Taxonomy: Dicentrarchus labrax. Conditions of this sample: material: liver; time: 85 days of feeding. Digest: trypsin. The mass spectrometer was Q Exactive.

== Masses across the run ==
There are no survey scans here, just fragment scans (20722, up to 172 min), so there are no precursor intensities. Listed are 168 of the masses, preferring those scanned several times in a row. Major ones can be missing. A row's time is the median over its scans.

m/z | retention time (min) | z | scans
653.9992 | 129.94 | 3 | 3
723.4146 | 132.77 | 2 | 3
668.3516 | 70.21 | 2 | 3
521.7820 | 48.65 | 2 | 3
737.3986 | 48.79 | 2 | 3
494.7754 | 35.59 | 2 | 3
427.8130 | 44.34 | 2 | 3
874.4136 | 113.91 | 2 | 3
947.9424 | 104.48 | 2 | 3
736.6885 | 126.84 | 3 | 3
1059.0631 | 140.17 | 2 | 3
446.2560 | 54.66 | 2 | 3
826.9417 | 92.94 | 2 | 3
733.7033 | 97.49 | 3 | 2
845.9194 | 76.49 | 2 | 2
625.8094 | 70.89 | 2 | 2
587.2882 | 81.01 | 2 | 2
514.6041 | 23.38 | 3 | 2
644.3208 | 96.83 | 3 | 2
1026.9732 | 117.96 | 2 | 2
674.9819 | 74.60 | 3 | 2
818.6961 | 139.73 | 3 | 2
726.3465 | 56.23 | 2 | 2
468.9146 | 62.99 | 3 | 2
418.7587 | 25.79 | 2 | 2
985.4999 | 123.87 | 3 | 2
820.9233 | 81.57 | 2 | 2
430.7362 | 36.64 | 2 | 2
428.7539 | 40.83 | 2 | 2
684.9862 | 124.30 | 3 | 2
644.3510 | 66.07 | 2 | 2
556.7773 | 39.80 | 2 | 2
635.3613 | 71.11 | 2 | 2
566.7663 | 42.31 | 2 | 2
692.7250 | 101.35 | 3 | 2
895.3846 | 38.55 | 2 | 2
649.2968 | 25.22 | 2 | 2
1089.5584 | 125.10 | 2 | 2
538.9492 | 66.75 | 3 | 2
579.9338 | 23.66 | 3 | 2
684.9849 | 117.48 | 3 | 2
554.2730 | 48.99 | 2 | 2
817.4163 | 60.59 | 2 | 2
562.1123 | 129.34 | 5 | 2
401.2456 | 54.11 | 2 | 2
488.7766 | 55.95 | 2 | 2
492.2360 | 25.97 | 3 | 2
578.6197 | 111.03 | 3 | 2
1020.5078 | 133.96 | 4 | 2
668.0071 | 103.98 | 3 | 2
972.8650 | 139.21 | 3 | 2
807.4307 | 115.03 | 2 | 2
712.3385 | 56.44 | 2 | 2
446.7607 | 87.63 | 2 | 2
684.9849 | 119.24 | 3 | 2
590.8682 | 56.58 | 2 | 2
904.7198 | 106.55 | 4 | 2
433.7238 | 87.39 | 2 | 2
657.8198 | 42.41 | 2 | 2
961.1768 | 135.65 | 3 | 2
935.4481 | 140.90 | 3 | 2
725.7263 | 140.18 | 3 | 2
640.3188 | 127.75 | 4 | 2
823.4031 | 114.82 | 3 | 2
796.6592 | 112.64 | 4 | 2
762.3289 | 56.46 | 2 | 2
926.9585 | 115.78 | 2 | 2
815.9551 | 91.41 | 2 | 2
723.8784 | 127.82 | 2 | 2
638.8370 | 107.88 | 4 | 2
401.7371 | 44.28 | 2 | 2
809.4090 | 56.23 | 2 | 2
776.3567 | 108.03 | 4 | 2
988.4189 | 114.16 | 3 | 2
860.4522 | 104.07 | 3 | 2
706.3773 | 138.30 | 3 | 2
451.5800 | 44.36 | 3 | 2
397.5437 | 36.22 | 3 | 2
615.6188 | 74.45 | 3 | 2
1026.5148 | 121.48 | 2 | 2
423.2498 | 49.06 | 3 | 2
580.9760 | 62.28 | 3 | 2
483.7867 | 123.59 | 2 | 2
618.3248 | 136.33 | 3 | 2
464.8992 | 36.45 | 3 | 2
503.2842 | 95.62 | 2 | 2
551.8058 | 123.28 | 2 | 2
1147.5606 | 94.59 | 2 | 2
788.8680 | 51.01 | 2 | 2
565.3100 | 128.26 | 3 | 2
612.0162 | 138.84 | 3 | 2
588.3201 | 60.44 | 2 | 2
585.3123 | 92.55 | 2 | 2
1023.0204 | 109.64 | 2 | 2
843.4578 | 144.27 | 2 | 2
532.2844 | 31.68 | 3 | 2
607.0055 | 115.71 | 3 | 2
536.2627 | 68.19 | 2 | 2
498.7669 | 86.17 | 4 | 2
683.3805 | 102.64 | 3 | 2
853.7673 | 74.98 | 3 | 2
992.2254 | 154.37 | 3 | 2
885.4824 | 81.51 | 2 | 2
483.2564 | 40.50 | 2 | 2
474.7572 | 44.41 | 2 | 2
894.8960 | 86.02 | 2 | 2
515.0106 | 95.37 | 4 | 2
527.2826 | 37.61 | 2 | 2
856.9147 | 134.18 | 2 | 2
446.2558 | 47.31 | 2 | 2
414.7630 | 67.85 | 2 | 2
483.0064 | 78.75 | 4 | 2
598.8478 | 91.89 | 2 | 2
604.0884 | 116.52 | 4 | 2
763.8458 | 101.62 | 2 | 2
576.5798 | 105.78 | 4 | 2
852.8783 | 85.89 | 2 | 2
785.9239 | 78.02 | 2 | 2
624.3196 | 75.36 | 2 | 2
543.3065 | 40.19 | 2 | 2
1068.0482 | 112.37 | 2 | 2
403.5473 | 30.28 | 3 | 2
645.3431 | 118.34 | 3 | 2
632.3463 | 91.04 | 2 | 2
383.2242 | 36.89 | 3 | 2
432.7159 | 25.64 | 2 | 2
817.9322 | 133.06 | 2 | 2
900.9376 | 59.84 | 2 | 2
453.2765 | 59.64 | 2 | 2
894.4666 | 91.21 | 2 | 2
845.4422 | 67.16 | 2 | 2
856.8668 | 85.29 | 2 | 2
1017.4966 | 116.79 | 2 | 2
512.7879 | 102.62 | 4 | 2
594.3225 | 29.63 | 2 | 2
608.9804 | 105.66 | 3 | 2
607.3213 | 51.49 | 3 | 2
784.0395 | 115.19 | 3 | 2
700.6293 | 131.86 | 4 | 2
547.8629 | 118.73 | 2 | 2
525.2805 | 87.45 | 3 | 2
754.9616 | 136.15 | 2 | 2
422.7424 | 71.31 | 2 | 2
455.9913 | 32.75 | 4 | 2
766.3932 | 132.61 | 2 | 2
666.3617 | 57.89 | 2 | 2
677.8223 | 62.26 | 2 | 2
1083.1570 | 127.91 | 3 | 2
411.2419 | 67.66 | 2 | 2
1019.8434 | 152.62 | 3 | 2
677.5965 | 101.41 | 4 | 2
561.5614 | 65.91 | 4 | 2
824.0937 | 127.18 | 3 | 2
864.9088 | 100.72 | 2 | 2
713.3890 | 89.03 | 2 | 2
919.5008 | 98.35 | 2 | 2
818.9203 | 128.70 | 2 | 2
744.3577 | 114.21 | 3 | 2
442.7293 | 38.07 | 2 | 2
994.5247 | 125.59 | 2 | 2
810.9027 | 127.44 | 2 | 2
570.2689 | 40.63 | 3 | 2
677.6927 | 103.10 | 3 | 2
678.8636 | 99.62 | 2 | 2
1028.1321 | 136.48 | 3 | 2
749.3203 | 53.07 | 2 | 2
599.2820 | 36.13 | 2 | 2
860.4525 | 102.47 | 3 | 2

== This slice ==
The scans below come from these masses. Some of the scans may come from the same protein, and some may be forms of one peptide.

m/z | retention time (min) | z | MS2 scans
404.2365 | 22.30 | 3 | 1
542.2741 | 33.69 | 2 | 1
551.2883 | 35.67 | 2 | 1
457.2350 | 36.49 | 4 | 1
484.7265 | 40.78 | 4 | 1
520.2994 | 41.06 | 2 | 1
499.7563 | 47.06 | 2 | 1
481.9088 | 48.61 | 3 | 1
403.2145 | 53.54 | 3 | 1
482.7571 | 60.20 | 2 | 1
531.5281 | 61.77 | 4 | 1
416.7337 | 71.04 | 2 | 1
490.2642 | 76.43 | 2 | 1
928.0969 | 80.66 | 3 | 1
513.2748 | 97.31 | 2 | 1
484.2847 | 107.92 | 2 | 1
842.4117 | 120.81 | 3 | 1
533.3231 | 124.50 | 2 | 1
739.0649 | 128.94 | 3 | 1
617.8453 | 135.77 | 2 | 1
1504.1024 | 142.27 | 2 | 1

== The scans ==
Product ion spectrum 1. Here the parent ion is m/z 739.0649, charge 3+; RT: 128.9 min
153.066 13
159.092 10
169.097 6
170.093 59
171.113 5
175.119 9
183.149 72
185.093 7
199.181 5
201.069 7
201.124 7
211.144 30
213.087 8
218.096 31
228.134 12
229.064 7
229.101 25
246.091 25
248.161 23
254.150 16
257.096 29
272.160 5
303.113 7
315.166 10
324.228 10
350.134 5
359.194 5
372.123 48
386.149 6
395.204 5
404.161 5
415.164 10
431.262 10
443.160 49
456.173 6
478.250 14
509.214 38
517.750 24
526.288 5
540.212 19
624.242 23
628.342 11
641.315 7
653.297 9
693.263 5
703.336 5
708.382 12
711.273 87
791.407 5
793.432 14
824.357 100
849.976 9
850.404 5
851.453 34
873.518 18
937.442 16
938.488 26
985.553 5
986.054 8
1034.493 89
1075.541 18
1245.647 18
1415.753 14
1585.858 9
Proposed peptide: NMGTLLGLGLGLHSPLYTETK
Est. probability: 0.99
From: Glucose-6-phosphatase (g6pc1a.1, A0A8P4K324)
Peak annotations: 218.096 = a2, 228.134 = int. GLG, 229.064 = b2-NH3, 246.091 = b2, 248.161 = y2, 254.150 = int. GTL-H2O, 272.160 = int. GTL, 303.113 = b3, 359.194 = y3-H2O, 386.149 = b4-H2O, 395.204 = int. GLHS, 404.161 = b4, 478.250 = y4, 641.315 = y5, 708.382 = y13^2+, 793.432 = y15^2+, 849.976 = y16^2+, 851.453 = y7, 938.488 = y8, 985.553 = y19^2+, 986.054 = y19^2+ isotope, 1075.541 = y9, 1245.647 = y11, 1415.753 = y13, 1585.858 = y15

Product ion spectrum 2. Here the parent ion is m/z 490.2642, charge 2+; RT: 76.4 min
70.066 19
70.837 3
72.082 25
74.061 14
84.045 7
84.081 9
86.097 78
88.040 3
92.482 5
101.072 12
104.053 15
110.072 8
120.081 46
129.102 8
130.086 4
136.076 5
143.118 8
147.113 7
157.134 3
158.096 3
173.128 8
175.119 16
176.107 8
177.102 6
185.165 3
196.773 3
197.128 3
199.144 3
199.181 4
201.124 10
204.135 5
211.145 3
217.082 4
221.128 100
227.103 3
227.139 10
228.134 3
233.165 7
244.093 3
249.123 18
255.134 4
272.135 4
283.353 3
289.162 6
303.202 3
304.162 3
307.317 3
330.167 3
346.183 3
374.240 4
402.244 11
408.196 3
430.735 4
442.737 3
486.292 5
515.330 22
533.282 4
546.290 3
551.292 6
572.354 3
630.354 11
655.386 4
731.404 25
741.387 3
Proposed peptide: no peptide assigned

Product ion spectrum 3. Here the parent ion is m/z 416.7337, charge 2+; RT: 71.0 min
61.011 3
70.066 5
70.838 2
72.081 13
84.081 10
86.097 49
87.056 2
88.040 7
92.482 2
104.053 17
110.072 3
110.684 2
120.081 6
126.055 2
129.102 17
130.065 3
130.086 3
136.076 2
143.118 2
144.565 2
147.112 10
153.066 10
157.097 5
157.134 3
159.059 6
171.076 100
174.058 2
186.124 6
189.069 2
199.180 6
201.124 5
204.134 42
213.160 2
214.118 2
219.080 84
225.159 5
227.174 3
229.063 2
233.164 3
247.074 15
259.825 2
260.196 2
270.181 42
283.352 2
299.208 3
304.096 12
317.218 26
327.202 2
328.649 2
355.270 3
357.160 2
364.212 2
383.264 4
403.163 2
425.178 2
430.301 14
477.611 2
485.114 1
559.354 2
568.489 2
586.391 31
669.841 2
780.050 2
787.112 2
Proposed peptide: DMGVLIGK
Est. probability: 0.99
From: Alanine--glyoxylate aminotransferase 2, mitochondrial (LOC127370292, A0A8C4HAX1)
Peak annotations: 72.081 = V immonium, 84.081 = K-NH3 immonium, 86.097 = L/I immonium, 88.040 = a1, 104.053 = M immonium, 129.102 = y1-H2O, 130.086 = y1-NH3, 147.112 = y1, 157.097 = int. GV, 186.124 = y2-H2O, 189.069 = int. MG, 199.180 = int. LI-CO, 204.134 = y2, 213.160 = int. VL, 219.080 = a2, 227.174 = int. LI, 229.063 = b2-H2O, 247.074 = b2, 270.181 = int. GVL, 299.208 = y3-H2O, 304.096 = b3, 317.218 = y3, 383.264 = int. GVLI, 403.163 = b4, 430.301 = y4, 586.391 = y6

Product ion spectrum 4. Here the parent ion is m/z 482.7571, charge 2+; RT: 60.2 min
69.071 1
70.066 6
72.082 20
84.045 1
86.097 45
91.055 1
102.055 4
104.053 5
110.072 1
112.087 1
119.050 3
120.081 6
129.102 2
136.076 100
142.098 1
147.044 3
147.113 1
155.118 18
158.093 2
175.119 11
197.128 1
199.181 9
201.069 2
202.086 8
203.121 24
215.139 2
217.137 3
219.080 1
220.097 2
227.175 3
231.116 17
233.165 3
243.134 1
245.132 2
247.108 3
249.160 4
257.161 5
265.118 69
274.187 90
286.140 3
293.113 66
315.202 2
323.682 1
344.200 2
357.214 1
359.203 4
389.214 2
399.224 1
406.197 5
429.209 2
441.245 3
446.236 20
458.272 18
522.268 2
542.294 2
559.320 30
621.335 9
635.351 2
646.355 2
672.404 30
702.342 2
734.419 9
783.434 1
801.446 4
Proposed peptide: YEIIGDVR
Est. probability: 0.99
From: Alanine--glyoxylate aminotransferase 2, mitochondrial (LOC127370292, A0A8C4HAX1)
Peak annotations: 72.082 = V immonium, 84.045 = E-H2O immonium, 86.097 = L/I immonium, 102.055 = E immonium, 112.087 = R-NH3 immonium, 136.076 = Y immonium, 158.093 = y1-NH3, 175.119 = y1, 199.181 = int. II-CO, 215.139 = int. EI-CO, 227.175 = int. II, 243.134 = int. EI, 257.161 = y2-NH3, 265.118 = a2, 274.187 = y2, 286.140 = int. IGD, 293.113 = b2, 389.214 = y3, 399.224 = int. IIGD, 406.197 = b3, 429.209 = y4-NH3, 446.236 = y4, 542.294 = y5-NH3, 559.320 = y5, 672.404 = y6, 783.434 = y7-H2O, 801.446 = y7
Looks chimeric with: VMLYPSRV/2 at m/z 482.77, with 231.116 = b2, 344.200 = b3, 458.272 = y4, 621.335 = y5, 734.419 = y6

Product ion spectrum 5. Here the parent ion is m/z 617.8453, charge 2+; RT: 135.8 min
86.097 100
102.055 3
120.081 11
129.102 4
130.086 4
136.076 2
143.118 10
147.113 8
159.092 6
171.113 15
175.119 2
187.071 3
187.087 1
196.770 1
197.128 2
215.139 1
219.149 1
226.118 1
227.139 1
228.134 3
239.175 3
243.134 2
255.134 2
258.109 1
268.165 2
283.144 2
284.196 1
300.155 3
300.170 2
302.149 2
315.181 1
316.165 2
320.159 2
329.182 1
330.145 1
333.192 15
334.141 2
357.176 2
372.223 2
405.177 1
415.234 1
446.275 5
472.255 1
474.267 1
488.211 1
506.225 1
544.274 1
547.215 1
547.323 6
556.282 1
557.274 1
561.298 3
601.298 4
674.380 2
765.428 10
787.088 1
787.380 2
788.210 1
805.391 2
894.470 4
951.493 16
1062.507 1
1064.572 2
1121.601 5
Proposed peptide: LGLGEFATLWK
Est. probability: 0.99
From: Calpain 2, (m/II) large subunit b (capn2b, A0A8P4K4G3)
Peak annotations: 86.097 = L/I immonium, 102.055 = E immonium, 120.081 = F immonium, 129.102 = y1-H2O, 130.086 = y1-NH3, 143.118 = a2, 147.113 = y1, 159.092 = W immonium, 171.113 = b2, 187.071 = int. GE, 197.128 = int. TL-H2O, 215.139 = int. TL, 228.134 = int. GLG, 284.196 = b3, 300.155 = int. LGE, 300.170 = int. LW, 302.149 = int. FAT-H2O, 315.181 = y2-H2O, 316.165 = y2-NH3, 320.159 = int. FAT, 333.192 = y2, 334.141 = int. GEF, 357.176 = int. GLGE, 405.177 = int. GEFA, 446.275 = y3, 472.255 = int. ATLW, 547.323 = y4, 561.298 = y10^2+, 765.428 = y6, 894.470 = y7, 951.493 = y8, 1064.572 = y9, 1121.601 = y10

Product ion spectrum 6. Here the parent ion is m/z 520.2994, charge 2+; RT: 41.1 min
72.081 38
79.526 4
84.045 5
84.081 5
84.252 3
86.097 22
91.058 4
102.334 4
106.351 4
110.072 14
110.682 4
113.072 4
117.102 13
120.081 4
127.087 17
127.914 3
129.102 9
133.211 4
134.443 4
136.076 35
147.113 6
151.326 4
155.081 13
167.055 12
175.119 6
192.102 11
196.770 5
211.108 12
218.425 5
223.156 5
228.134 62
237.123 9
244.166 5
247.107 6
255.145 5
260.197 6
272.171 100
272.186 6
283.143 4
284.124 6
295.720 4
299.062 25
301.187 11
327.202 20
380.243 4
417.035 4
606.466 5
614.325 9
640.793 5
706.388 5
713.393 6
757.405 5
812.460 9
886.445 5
Proposed peptide: VQVVGVADPR
Est. probability: 0.99
From: Uncharacterized protein (zgc:154075, A0A8P4G6Q0)
Peak annotations: 72.081 = V immonium, 84.045 = Q-NH3 immonium, 175.119 = y1, 211.108 = b2-NH3, 228.134 = b2, 255.145 = y2-NH3, 272.171 = y2, 284.124 = int. ADP, 327.202 = b3, 614.325 = y6, 713.393 = y7, 812.460 = y8

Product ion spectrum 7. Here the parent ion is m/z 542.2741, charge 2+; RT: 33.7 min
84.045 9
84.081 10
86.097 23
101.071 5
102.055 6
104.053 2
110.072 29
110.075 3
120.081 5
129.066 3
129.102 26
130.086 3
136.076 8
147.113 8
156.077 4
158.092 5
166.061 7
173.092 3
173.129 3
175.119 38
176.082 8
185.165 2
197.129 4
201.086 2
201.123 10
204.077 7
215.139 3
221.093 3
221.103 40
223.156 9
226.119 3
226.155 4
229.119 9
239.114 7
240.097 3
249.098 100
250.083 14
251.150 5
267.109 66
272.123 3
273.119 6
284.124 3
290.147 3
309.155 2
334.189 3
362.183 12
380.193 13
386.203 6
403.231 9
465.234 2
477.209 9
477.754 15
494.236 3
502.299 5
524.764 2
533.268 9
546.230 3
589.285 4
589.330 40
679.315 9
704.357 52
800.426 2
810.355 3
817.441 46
Proposed peptide: EHIDSVLDR
Est. probability: 0.99
From: Tubulin alpha chain (LOC127378933, A0A8C4IV72)
Peak annotations: 84.045 = E-H2O immonium, 86.097 = L/I immonium, 102.055 = a1, 110.072 = H immonium, 158.092 = y1-NH3, 175.119 = y1, 201.123 = int. ID-CO, 223.156 = int. HI-CO, 229.119 = int. ID, 239.114 = a2, 249.098 = b2-H2O, 251.150 = int. HI, 267.109 = b2, 273.119 = y2-NH3, 290.147 = y2, 362.183 = b3-H2O, 380.193 = b3, 386.203 = y3-NH3, 403.231 = y3, 477.209 = b4-H2O, 477.754 = y8^2+, 502.299 = y4, 533.268 = parent-H2O^2+, 589.330 = y5, 704.357 = y6, 817.441 = y7

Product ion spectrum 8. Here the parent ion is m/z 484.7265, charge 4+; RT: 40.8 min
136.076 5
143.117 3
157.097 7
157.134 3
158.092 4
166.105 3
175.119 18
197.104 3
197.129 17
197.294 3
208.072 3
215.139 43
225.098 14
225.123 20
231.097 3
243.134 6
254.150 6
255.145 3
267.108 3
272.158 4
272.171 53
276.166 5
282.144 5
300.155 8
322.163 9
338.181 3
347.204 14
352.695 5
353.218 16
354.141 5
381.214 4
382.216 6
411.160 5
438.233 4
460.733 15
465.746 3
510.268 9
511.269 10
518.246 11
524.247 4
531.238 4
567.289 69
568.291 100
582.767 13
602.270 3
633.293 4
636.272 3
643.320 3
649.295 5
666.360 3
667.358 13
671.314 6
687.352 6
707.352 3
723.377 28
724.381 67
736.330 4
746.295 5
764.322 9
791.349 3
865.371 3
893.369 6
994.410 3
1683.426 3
Proposed peptide: LSHEGFTEDSEFREPR
Est. probability: 0.99
From: Low density lipoprotein receptor-related protein associated protein 1 (A0A8C4ERB4)
Peak annotations: 158.092 = y1-NH3, 175.119 = y1, 255.145 = y2-NH3, 272.171 = y2, 338.181 = b3, 352.695 = y5^2+, 354.141 = int. SHE, 411.160 = int. SHEG, 460.733 = y7^2+, 518.246 = y8^2+, 524.247 = b5, 582.767 = y9^2+, 633.293 = y10^2+, 643.320 = a6, 671.314 = b6, 687.352 = y5-NH3, 791.349 = y13-NH3^2+
Looks chimeric with: ELGVGYATR/2 at m/z 483.26, with 243.134 = b2, 276.166 = y2, 300.155 = b3, 347.204 = y3, 510.268 = y4, 567.289 = y5, 666.360 = y6, 723.377 = y7

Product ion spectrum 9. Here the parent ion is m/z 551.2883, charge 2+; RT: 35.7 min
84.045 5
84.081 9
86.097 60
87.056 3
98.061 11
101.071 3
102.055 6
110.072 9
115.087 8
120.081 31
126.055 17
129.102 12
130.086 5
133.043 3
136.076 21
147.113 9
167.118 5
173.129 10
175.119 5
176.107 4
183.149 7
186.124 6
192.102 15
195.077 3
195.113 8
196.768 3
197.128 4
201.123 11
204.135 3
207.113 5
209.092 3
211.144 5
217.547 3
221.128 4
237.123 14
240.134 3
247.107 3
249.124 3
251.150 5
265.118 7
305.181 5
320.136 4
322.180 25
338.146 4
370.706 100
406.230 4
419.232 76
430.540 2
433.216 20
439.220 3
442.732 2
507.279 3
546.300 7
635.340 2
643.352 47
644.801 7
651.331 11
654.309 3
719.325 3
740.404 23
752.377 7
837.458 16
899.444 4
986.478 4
Proposed peptide: YTPPPIGGSGR
Est. probability: 0.99
From: Fibrinogen beta chain (fgb, A0A8C4DSN1)
Peak annotations: 86.097 = L/I immonium, 136.076 = Y immonium, 167.118 = int. PP-CO, 175.119 = y1, 183.149 = int. PI-CO, 195.113 = int. PP, 211.144 = int. PI, 237.123 = a2, 247.107 = b2-H2O, 265.118 = b2, 322.180 = y7^2+, 370.706 = y8^2+, 419.232 = y9^2+, 433.216 = y5, 546.300 = y6, 643.352 = y7, 740.404 = y8, 837.458 = y9

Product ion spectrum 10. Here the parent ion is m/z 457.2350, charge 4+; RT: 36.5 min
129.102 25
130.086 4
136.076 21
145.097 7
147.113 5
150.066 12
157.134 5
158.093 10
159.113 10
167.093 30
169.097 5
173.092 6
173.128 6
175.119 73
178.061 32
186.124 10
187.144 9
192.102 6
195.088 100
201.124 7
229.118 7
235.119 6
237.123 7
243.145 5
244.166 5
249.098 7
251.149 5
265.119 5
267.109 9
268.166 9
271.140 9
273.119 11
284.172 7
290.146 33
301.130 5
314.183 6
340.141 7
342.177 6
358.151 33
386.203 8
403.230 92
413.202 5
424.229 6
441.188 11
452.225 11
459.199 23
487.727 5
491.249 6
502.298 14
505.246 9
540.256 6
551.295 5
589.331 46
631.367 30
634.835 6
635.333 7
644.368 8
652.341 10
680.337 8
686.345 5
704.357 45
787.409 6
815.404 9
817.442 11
Relative to scan 7, this peptide measures about 742.38 Da heavier. Shared peaks include that scan's y1, y2, y3, y4, y5, y6 and y7.
Proposed peptide: GHYTVGKEHIDSVLDR
Est. probability: 0.99
From: Tubulin alpha chain (LOC127378933, A0A8C4IV72)
Peak annotations: 136.076 = Y immonium, 158.093 = y1-NH3, 167.093 = a2, 173.128 = int. TV-CO, 175.119 = y1, 186.124 = int. GK, 195.088 = b2, 201.124 = int. TV, 229.118 = int. ID, 237.123 = int. YT-CO, 249.098 = int. EH-H2O, 251.149 = int. HI, 265.119 = int. YT, 267.109 = int. EH, 273.119 = y2-NH3, 290.146 = y2, 301.130 = int. HY, 340.141 = b3-H2O, 358.151 = b3, 386.203 = y3-NH3, 403.230 = y3, 413.202 = b11^3+, 441.188 = b4-H2O, 452.225 = int. GKEH, 459.199 = b4, 502.298 = y4, 505.246 = b9^2+, 540.256 = b5-H2O, 589.331 = y5, 634.835 = y11^2+, 635.333 = y11^2+ isotope, 686.345 = y6-H2O, 704.357 = y6, 817.442 = y7

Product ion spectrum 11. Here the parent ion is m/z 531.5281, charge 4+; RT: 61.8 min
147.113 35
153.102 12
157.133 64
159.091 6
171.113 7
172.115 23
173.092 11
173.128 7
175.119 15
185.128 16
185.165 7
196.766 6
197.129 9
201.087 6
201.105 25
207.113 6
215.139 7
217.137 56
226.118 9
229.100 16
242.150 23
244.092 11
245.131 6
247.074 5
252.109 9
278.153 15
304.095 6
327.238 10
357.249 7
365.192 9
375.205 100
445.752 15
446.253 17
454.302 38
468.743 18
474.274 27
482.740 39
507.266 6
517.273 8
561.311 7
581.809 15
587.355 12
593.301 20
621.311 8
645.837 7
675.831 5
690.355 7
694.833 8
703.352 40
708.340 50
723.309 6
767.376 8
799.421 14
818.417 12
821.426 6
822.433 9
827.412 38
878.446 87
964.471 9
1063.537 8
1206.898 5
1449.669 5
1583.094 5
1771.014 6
Proposed peptide: RLYEQHHVVQDMLVPMK
Est. probability: 0.99
From: Delta(24)-sterol reductase (dhcr24, A0A8C4E4I6)
Peak annotations: 147.113 = y1, 278.153 = y2, 375.205 = y3, 474.274 = y4, 482.740 = b7^2+, 581.809 = b9^2+, 587.355 = y5, 645.837 = b10^2+, 690.355 = b5, 694.833 = b11-NH3^2+, 703.352 = b11^2+, 799.421 = a6, 827.412 = b6, 964.471 = b7, 1063.537 = b8
Looks chimeric with: AIGLSNFNAR/2 at m/z 531.79, with 175.119 = y1, 185.128 = b2, 242.150 = b3, 507.266 = y4, 621.311 = y5, 708.340 = y6, 821.426 = y7, 878.446 = y8

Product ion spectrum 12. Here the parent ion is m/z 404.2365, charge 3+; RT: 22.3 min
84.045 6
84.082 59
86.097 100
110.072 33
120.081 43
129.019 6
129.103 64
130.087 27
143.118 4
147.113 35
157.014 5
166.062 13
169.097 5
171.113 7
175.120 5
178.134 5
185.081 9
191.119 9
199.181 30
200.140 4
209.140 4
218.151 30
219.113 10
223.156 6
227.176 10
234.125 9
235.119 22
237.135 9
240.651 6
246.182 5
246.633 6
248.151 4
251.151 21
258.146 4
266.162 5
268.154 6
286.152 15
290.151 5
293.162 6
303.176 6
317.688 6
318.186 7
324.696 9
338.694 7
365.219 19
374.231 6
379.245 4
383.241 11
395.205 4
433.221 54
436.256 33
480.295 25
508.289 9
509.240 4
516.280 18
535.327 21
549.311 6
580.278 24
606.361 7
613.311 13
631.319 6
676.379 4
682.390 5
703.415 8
Proposed peptide: LHKEPAVAFAK
Est. probability: 0.99
From: Uncharacterized protein (zgc:154075, A0A8P4G6Q0)
Peak annotations: 84.045 = E-H2O immonium, 84.082 = K-NH3 immonium, 86.097 = L/I immonium, 110.072 = H immonium, 120.081 = F immonium, 129.103 = y1-H2O, 130.087 = y1-NH3, 143.118 = int. AV-CO, 147.113 = y1, 169.097 = int. PA, 171.113 = int. AV, 191.119 = int. AF-CO, 200.140 = y2-H2O, 218.151 = y2, 219.113 = int. AF, 223.156 = a2, 251.151 = b2, 258.146 = int. KE, 266.162 = int. HK, 290.151 = int. AFA, 303.176 = b5^2+, 338.694 = b6^2+, 365.219 = y3, 379.245 = b3, 395.205 = int. HKE, 436.256 = y4, 480.295 = a4, 508.289 = b4, 535.327 = y5, 549.311 = y10^2+, 606.361 = y6, 676.379 = b6, 703.415 = y7

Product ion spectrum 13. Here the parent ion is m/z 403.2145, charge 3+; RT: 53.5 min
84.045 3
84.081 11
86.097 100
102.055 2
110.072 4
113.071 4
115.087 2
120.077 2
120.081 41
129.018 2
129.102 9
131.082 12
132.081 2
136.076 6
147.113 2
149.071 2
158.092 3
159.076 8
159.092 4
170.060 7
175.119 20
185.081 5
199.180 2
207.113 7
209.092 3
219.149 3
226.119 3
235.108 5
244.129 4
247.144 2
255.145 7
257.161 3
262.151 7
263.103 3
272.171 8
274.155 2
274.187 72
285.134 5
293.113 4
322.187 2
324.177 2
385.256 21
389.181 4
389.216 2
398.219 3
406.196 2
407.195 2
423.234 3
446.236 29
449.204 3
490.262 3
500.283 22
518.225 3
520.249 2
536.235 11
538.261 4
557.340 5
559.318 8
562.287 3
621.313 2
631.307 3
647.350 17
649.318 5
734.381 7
Compared with scan 4, the neutral mass is about 243.12 Da heavier. Recurring here: scan 4's y1, y2, y3, y4 and y5. Moved by the same mass: that scan's b2 to 536.235 (b4 here), b3 to 649.318 (b5 here).
Proposed peptide: DKYEIIGDVR
Est. probability: 0.99
From: Alanine--glyoxylate aminotransferase 2, mitochondrial (LOC127370292, A0A8C4HAX1)
Peak annotations: 84.045 = E-H2O immonium, 84.081 = K-NH3 immonium, 86.097 = L/I immonium, 102.055 = E immonium, 136.076 = Y immonium, 158.092 = y1-NH3, 175.119 = y1, 226.119 = b2-H2O, 244.129 = b2, 257.161 = y2-NH3, 274.187 = y2, 293.113 = int. YE, 389.181 = b3-H2O, 389.216 = y3, 406.196 = int. YEI, 407.195 = b3, 446.236 = y4, 518.225 = b4-H2O, 536.235 = b4, 559.318 = y5, 631.307 = b5-H2O, 649.318 = b5

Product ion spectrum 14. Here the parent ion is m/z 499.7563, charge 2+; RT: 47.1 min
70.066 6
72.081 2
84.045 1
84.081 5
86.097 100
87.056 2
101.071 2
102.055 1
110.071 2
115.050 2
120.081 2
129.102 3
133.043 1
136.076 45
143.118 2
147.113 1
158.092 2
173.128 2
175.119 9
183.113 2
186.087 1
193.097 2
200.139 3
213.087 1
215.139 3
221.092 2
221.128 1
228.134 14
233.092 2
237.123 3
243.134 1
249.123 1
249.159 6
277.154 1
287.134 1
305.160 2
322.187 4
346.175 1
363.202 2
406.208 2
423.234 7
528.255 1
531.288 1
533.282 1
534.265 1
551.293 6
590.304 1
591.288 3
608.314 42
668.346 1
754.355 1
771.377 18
Proposed peptide: GGLYGQTFR
Est. probability: 0.99
From: Alanine--glyoxylate aminotransferase 2, mitochondrial (LOC127370292, A0A8C4HAX1)
Peak annotations: 84.045 = Q-NH3 immonium, 86.097 = L/I immonium, 87.056 = a2, 101.071 = Q immonium, 115.050 = b2, 120.081 = F immonium, 136.076 = Y immonium, 158.092 = y1-NH3, 175.119 = y1, 186.087 = int. GQ, 193.097 = int. YG-CO, 200.139 = a3, 221.092 = int. YG, 221.128 = int. TF-CO, 228.134 = b3, 249.123 = int. TF, 249.159 = int. LY-CO, 277.154 = int. LY, 287.134 = int. GQT, 305.160 = y2-NH3, 322.187 = y2, 406.208 = y3-NH3, 423.234 = y3, 533.282 = y4-H2O, 534.265 = y4-NH3, 551.293 = y4, 590.304 = y5-H2O, 591.288 = y5-NH3, 608.314 = y5, 754.355 = y6-NH3, 771.377 = y6

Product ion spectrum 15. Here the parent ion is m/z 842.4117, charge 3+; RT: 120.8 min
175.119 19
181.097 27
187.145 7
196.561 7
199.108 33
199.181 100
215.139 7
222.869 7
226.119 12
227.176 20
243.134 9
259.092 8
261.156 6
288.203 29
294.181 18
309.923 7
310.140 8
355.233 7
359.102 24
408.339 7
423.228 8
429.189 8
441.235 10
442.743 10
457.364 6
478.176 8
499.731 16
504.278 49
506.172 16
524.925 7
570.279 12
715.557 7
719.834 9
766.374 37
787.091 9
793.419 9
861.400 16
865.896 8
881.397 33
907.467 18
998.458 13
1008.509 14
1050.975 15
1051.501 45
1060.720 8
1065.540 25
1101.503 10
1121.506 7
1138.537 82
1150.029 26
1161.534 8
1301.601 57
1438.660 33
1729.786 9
Proposed peptide: IIPTLEEYQHYSGIDFDSELR
Est. probability: 0.99
From: Heterogeneous nuclear ribonucleoprotein K (hnrpkl, A0A8P4G2A4)
Peak annotations: 175.119 = y1, 181.097 = int. PT-H2O, 187.145 = int. TL-CO, 199.108 = int. PT, 199.181 = a2, 215.139 = int. TL, 227.176 = b2, 243.134 = int. LE, 259.092 = int. EE, 288.203 = y2, 429.189 = int. YQH, 441.235 = int. PTLE, 504.278 = y4, 570.279 = int. PTLEE, 719.834 = y12^2+, 766.374 = y6, 881.397 = y7, 1050.975 = y17^2+, 1051.501 = y9, 1101.503 = y18^2+, 1121.506 = y10-NH3, 1138.537 = y10, 1150.029 = y19^2+, 1301.601 = y11, 1438.660 = y12, 1729.786 = y14

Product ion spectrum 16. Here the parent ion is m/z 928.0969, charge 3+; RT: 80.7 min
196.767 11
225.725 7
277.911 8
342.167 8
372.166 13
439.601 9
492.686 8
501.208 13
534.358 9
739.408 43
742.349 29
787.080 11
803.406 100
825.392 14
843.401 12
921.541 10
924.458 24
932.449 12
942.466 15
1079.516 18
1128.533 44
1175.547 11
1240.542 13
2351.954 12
Proposed peptide: AYHEQLTVGEITNSC[+57.0215]FEPANQM[+15.9949]VK
Est. probability: 0.90
From: Tubulin alpha chain (LOC127378933, A0A8C4IV72)
Peak annotations: 372.166 = b3, 501.208 = b4, 739.408 = y7-CH4SO, 742.349 = b6, 803.406 = y7, 825.392 = b7-H2O, 843.401 = b7, 924.458 = b8-H2O, 932.449 = y8, 942.466 = b8, 1079.516 = y9, 1128.533 = b10, 1175.547 = y10-CH4SO

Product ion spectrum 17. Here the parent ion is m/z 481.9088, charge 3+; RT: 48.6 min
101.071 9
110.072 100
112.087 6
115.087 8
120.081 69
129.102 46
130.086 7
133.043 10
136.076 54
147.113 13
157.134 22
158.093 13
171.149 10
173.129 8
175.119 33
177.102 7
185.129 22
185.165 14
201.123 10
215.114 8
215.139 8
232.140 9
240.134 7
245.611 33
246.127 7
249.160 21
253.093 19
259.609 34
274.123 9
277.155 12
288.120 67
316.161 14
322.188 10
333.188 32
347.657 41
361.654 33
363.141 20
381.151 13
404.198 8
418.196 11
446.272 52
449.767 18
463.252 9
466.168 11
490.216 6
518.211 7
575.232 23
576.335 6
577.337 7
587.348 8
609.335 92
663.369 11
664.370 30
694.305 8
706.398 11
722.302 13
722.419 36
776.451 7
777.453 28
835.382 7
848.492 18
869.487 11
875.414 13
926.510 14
Proposed peptide: HDQHGFLYITGR
Est. probability: 0.99
From: long-chain-fatty-acid--CoA ligase (A0A8C4IAZ8)
Peak annotations: 101.071 = Q immonium, 110.072 = H immonium, 112.087 = R-NH3 immonium, 120.081 = F immonium, 136.076 = Y immonium, 158.093 = y1-NH3, 175.119 = y1, 215.114 = y2-NH3, 215.139 = int. IT, 232.140 = y2, 249.160 = int. LY-CO, 253.093 = b2, 259.609 = b4^2+, 277.155 = int. LY, 288.120 = b5^2+, 316.161 = y3-NH3, 333.188 = y3, 361.654 = b6^2+, 363.141 = b3-H2O, 381.151 = b3, 418.196 = b7^2+, 446.272 = y4, 490.216 = a4, 518.211 = b4, 575.232 = b5, 609.335 = y5, 694.305 = a6, 722.302 = b6, 722.419 = y6, 835.382 = b7, 869.487 = y7, 926.510 = y8

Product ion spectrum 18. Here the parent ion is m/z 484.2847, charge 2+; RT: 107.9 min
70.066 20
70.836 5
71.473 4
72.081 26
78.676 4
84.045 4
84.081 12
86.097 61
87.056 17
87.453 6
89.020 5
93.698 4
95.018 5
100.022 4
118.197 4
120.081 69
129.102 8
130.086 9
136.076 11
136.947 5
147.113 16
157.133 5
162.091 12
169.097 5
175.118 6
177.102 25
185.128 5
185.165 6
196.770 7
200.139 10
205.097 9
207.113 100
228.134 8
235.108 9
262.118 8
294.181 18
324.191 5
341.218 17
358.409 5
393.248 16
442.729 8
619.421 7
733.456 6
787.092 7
Proposed peptide: SFNLIVFK
Est. probability: 0.99
From: carnitine O-palmitoyltransferase (cpt1ab, A0A8C4GLE8)
Peak annotations: 72.081 = V immonium, 84.081 = K-NH3 immonium, 86.097 = L/I immonium, 87.056 = N immonium, 120.081 = F immonium, 129.102 = y1-H2O, 130.086 = y1-NH3, 147.113 = y1, 200.139 = int. NL-CO, 207.113 = a2, 228.134 = int. NL, 235.108 = b2, 262.118 = int. FN, 294.181 = y2, 341.218 = int. NLI, 393.248 = y3, 619.421 = y5, 733.456 = y6

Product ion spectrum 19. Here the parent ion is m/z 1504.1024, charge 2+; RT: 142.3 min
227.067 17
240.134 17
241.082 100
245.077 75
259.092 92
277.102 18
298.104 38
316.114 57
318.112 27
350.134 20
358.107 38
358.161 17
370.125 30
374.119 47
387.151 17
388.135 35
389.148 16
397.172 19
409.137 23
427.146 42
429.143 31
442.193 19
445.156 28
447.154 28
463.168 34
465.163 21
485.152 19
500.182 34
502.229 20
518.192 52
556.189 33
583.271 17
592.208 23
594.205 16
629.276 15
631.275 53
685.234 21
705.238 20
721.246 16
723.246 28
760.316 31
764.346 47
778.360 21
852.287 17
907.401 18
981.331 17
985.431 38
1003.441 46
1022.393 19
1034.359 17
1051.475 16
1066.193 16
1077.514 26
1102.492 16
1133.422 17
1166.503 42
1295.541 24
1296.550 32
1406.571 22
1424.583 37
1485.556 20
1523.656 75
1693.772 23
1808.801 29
Proposed peptide: EDMAALEKDYEEVGLDSFDEEEEGEE
Est. probability: 0.99
From: Tubulin alpha chain (LOC127378933, A0A8C4IV72)
Peak annotations: 227.067 = b2-H2O, 245.077 = b2, 259.092 = y2-H2O, 277.102 = y2, 316.114 = y3-H2O, 318.112 = int. DMA, 350.134 = int. DSF, 358.107 = b3-H2O, 358.161 = int. EEV, 370.125 = int. EEE-H2O, 374.119 = int. DEE, 388.135 = int. EEE, 389.148 = int. DMAA, 429.143 = b4-H2O, 445.156 = y4-H2O, 447.154 = b4, 463.168 = y4, 465.163 = int. DSFD, 500.182 = b5-H2O, 518.192 = b5, 592.208 = y5, 631.275 = b6, 721.246 = y6, 760.316 = b7, 985.431 = b9-H2O, 1003.441 = b9, 1166.503 = b10, 1295.541 = b11, 1296.550 = b11 isotope, 1406.571 = b12-H2O, 1424.583 = b12, 1523.656 = b13, 1693.772 = b15, 1808.801 = b16

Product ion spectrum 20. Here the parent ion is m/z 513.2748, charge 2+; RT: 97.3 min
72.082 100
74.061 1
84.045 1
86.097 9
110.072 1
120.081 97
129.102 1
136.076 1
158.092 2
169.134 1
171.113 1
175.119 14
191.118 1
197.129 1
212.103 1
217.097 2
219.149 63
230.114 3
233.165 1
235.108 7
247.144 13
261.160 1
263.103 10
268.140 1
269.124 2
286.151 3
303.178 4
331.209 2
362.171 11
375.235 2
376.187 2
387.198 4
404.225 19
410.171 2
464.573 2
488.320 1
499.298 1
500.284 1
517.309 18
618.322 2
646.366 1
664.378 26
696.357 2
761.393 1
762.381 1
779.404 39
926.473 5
Proposed peptide: VFDFLTQR
Est. probability: 0.99
From: Uncharacterized protein (zgc:154075, A0A8P4G6Q0)
Peak annotations: 72.082 = V immonium, 74.061 = T immonium, 84.045 = Q-NH3 immonium, 86.097 = L/I immonium, 120.081 = F immonium, 158.092 = y1-NH3, 175.119 = y1, 212.103 = int. TQ-H2O, 219.149 = a2, 230.114 = int. TQ, 233.165 = int. FL-CO, 235.108 = int. FD-CO, 247.144 = b2, 261.160 = int. FL, 263.103 = int. FD, 286.151 = y2-NH3, 303.178 = y2, 362.171 = b3, 376.187 = int. DFL, 387.198 = y3-NH3, 404.225 = y3, 410.171 = int. FDF, 499.298 = y4-H2O, 500.284 = y4-NH3, 517.309 = y4, 646.366 = y5-H2O, 664.378 = y5, 761.393 = y6-H2O, 762.381 = y6-NH3, 779.404 = y6, 926.473 = y7

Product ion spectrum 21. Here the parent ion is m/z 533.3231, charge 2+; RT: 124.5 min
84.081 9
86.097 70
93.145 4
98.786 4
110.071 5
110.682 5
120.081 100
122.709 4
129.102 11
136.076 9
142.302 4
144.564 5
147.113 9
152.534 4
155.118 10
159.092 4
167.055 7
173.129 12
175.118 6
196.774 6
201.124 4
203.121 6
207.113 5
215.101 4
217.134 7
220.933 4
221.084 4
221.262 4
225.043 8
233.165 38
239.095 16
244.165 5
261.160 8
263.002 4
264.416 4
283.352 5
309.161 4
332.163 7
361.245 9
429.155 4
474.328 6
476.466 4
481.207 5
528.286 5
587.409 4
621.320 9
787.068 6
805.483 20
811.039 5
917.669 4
Proposed peptide: FLSMLLTLK
Est. probability: 0.95
From: long-chain-fatty-acid--CoA ligase (A0A8C4IAZ8)
Peak annotations: 84.081 = K-NH3 immonium, 86.097 = L/I immonium, 120.081 = F immonium, 129.102 = y1-H2O, 147.113 = y1, 173.129 = int. LS-CO, 201.124 = int. LS, 233.165 = a2, 261.160 = b2, 332.163 = int. LSM, 361.245 = y3, 474.328 = y4, 587.409 = y5, 805.483 = y7

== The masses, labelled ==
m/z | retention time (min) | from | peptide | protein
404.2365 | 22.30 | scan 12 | LHKEPAVAFAK | Uncharacterized protein (A0A8P4G6Q0)
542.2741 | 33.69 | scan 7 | EHIDSVLDR | Tubulin alpha chain (A0A8C4IV72)
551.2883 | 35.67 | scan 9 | YTPPPIGGSGR | fgb
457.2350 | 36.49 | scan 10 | GHYTVGKEHIDSVLDR | Tubulin alpha chain (A0A8C4IV72)
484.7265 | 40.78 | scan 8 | LSHEGFTEDSEFREPR | Low density lipoprotein receptor-related protein associated protein 1 (A0A8C4ERB4)
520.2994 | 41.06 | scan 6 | VQVVGVADPR | Uncharacterized protein (A0A8P4G6Q0)
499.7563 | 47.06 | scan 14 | GGLYGQTFR | Alanine--glyoxylate aminotransferase 2, mitochondrial (A0A8C4HAX1)
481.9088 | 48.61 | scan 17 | HDQHGFLYITGR | long-chain-fatty-acid--CoA ligase (A0A8C4IAZ8)
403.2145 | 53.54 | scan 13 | DKYEIIGDVR | Alanine--glyoxylate aminotransferase 2, mitochondrial (A0A8C4HAX1)
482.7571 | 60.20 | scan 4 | YEIIGDVR | Alanine--glyoxylate aminotransferase 2, mitochondrial (A0A8C4HAX1)
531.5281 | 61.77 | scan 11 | RLYEQHHVVQDMLVPMK | dhcr24
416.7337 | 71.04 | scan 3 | DMGVLIGK | Alanine--glyoxylate aminotransferase 2, mitochondrial (A0A8C4HAX1)
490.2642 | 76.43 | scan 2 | no label | -
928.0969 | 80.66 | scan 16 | AYHEQLTVGEITNSC[+57.0215]FEPANQM[+15.9949]VK | Tubulin alpha chain (A0A8C4IV72)
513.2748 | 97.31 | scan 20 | VFDFLTQR | Uncharacterized protein (A0A8P4G6Q0)
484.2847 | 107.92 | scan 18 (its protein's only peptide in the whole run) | SFNLIVFK | cpt1ab (rests on one peptide)
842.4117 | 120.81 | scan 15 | IIPTLEEYQHYSGIDFDSELR | hnrpkl
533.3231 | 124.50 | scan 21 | FLSMLLTLK | long-chain-fatty-acid--CoA ligase (A0A8C4IAZ8)
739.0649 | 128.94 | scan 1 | NMGTLLGLGLGLHSPLYTETK | g6pc1a.1
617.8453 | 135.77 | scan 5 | LGLGEFATLWK | capn2b
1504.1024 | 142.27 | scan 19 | EDMAALEKDYEEVGLDSFDEEEEGEE | Tubulin alpha chain (A0A8C4IV72)

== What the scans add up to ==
- Scans 3, 4, 13 and 14: 4 peptides of Alanine--glyoxylate aminotransferase 2, mitochondrial (LOC127370292, A0A8C4HAX1). These scans cover residues 427-436 and 470-486 of its 516 residues.
- Scans 6, 12 and 20: 3 peptides of Uncharacterized protein (zgc:154075, A0A8P4G6Q0). These scans cover residues 40-49, 92-102 and 353-360 of its 437 residues.
- Scans 7, 10, 16 and 19: 4 peptides of Tubulin alpha chain (LOC127378933, A0A8C4IV72). These scans cover residues 111-126, 286-309 and 428-453 of its 454 residues.
- Scans 17 and 21: 2 peptides of long-chain-fatty-acid--CoA ligase (A0A8C4IAZ8). These scans cover residues 538-549 and 590-598 of its 707 residues.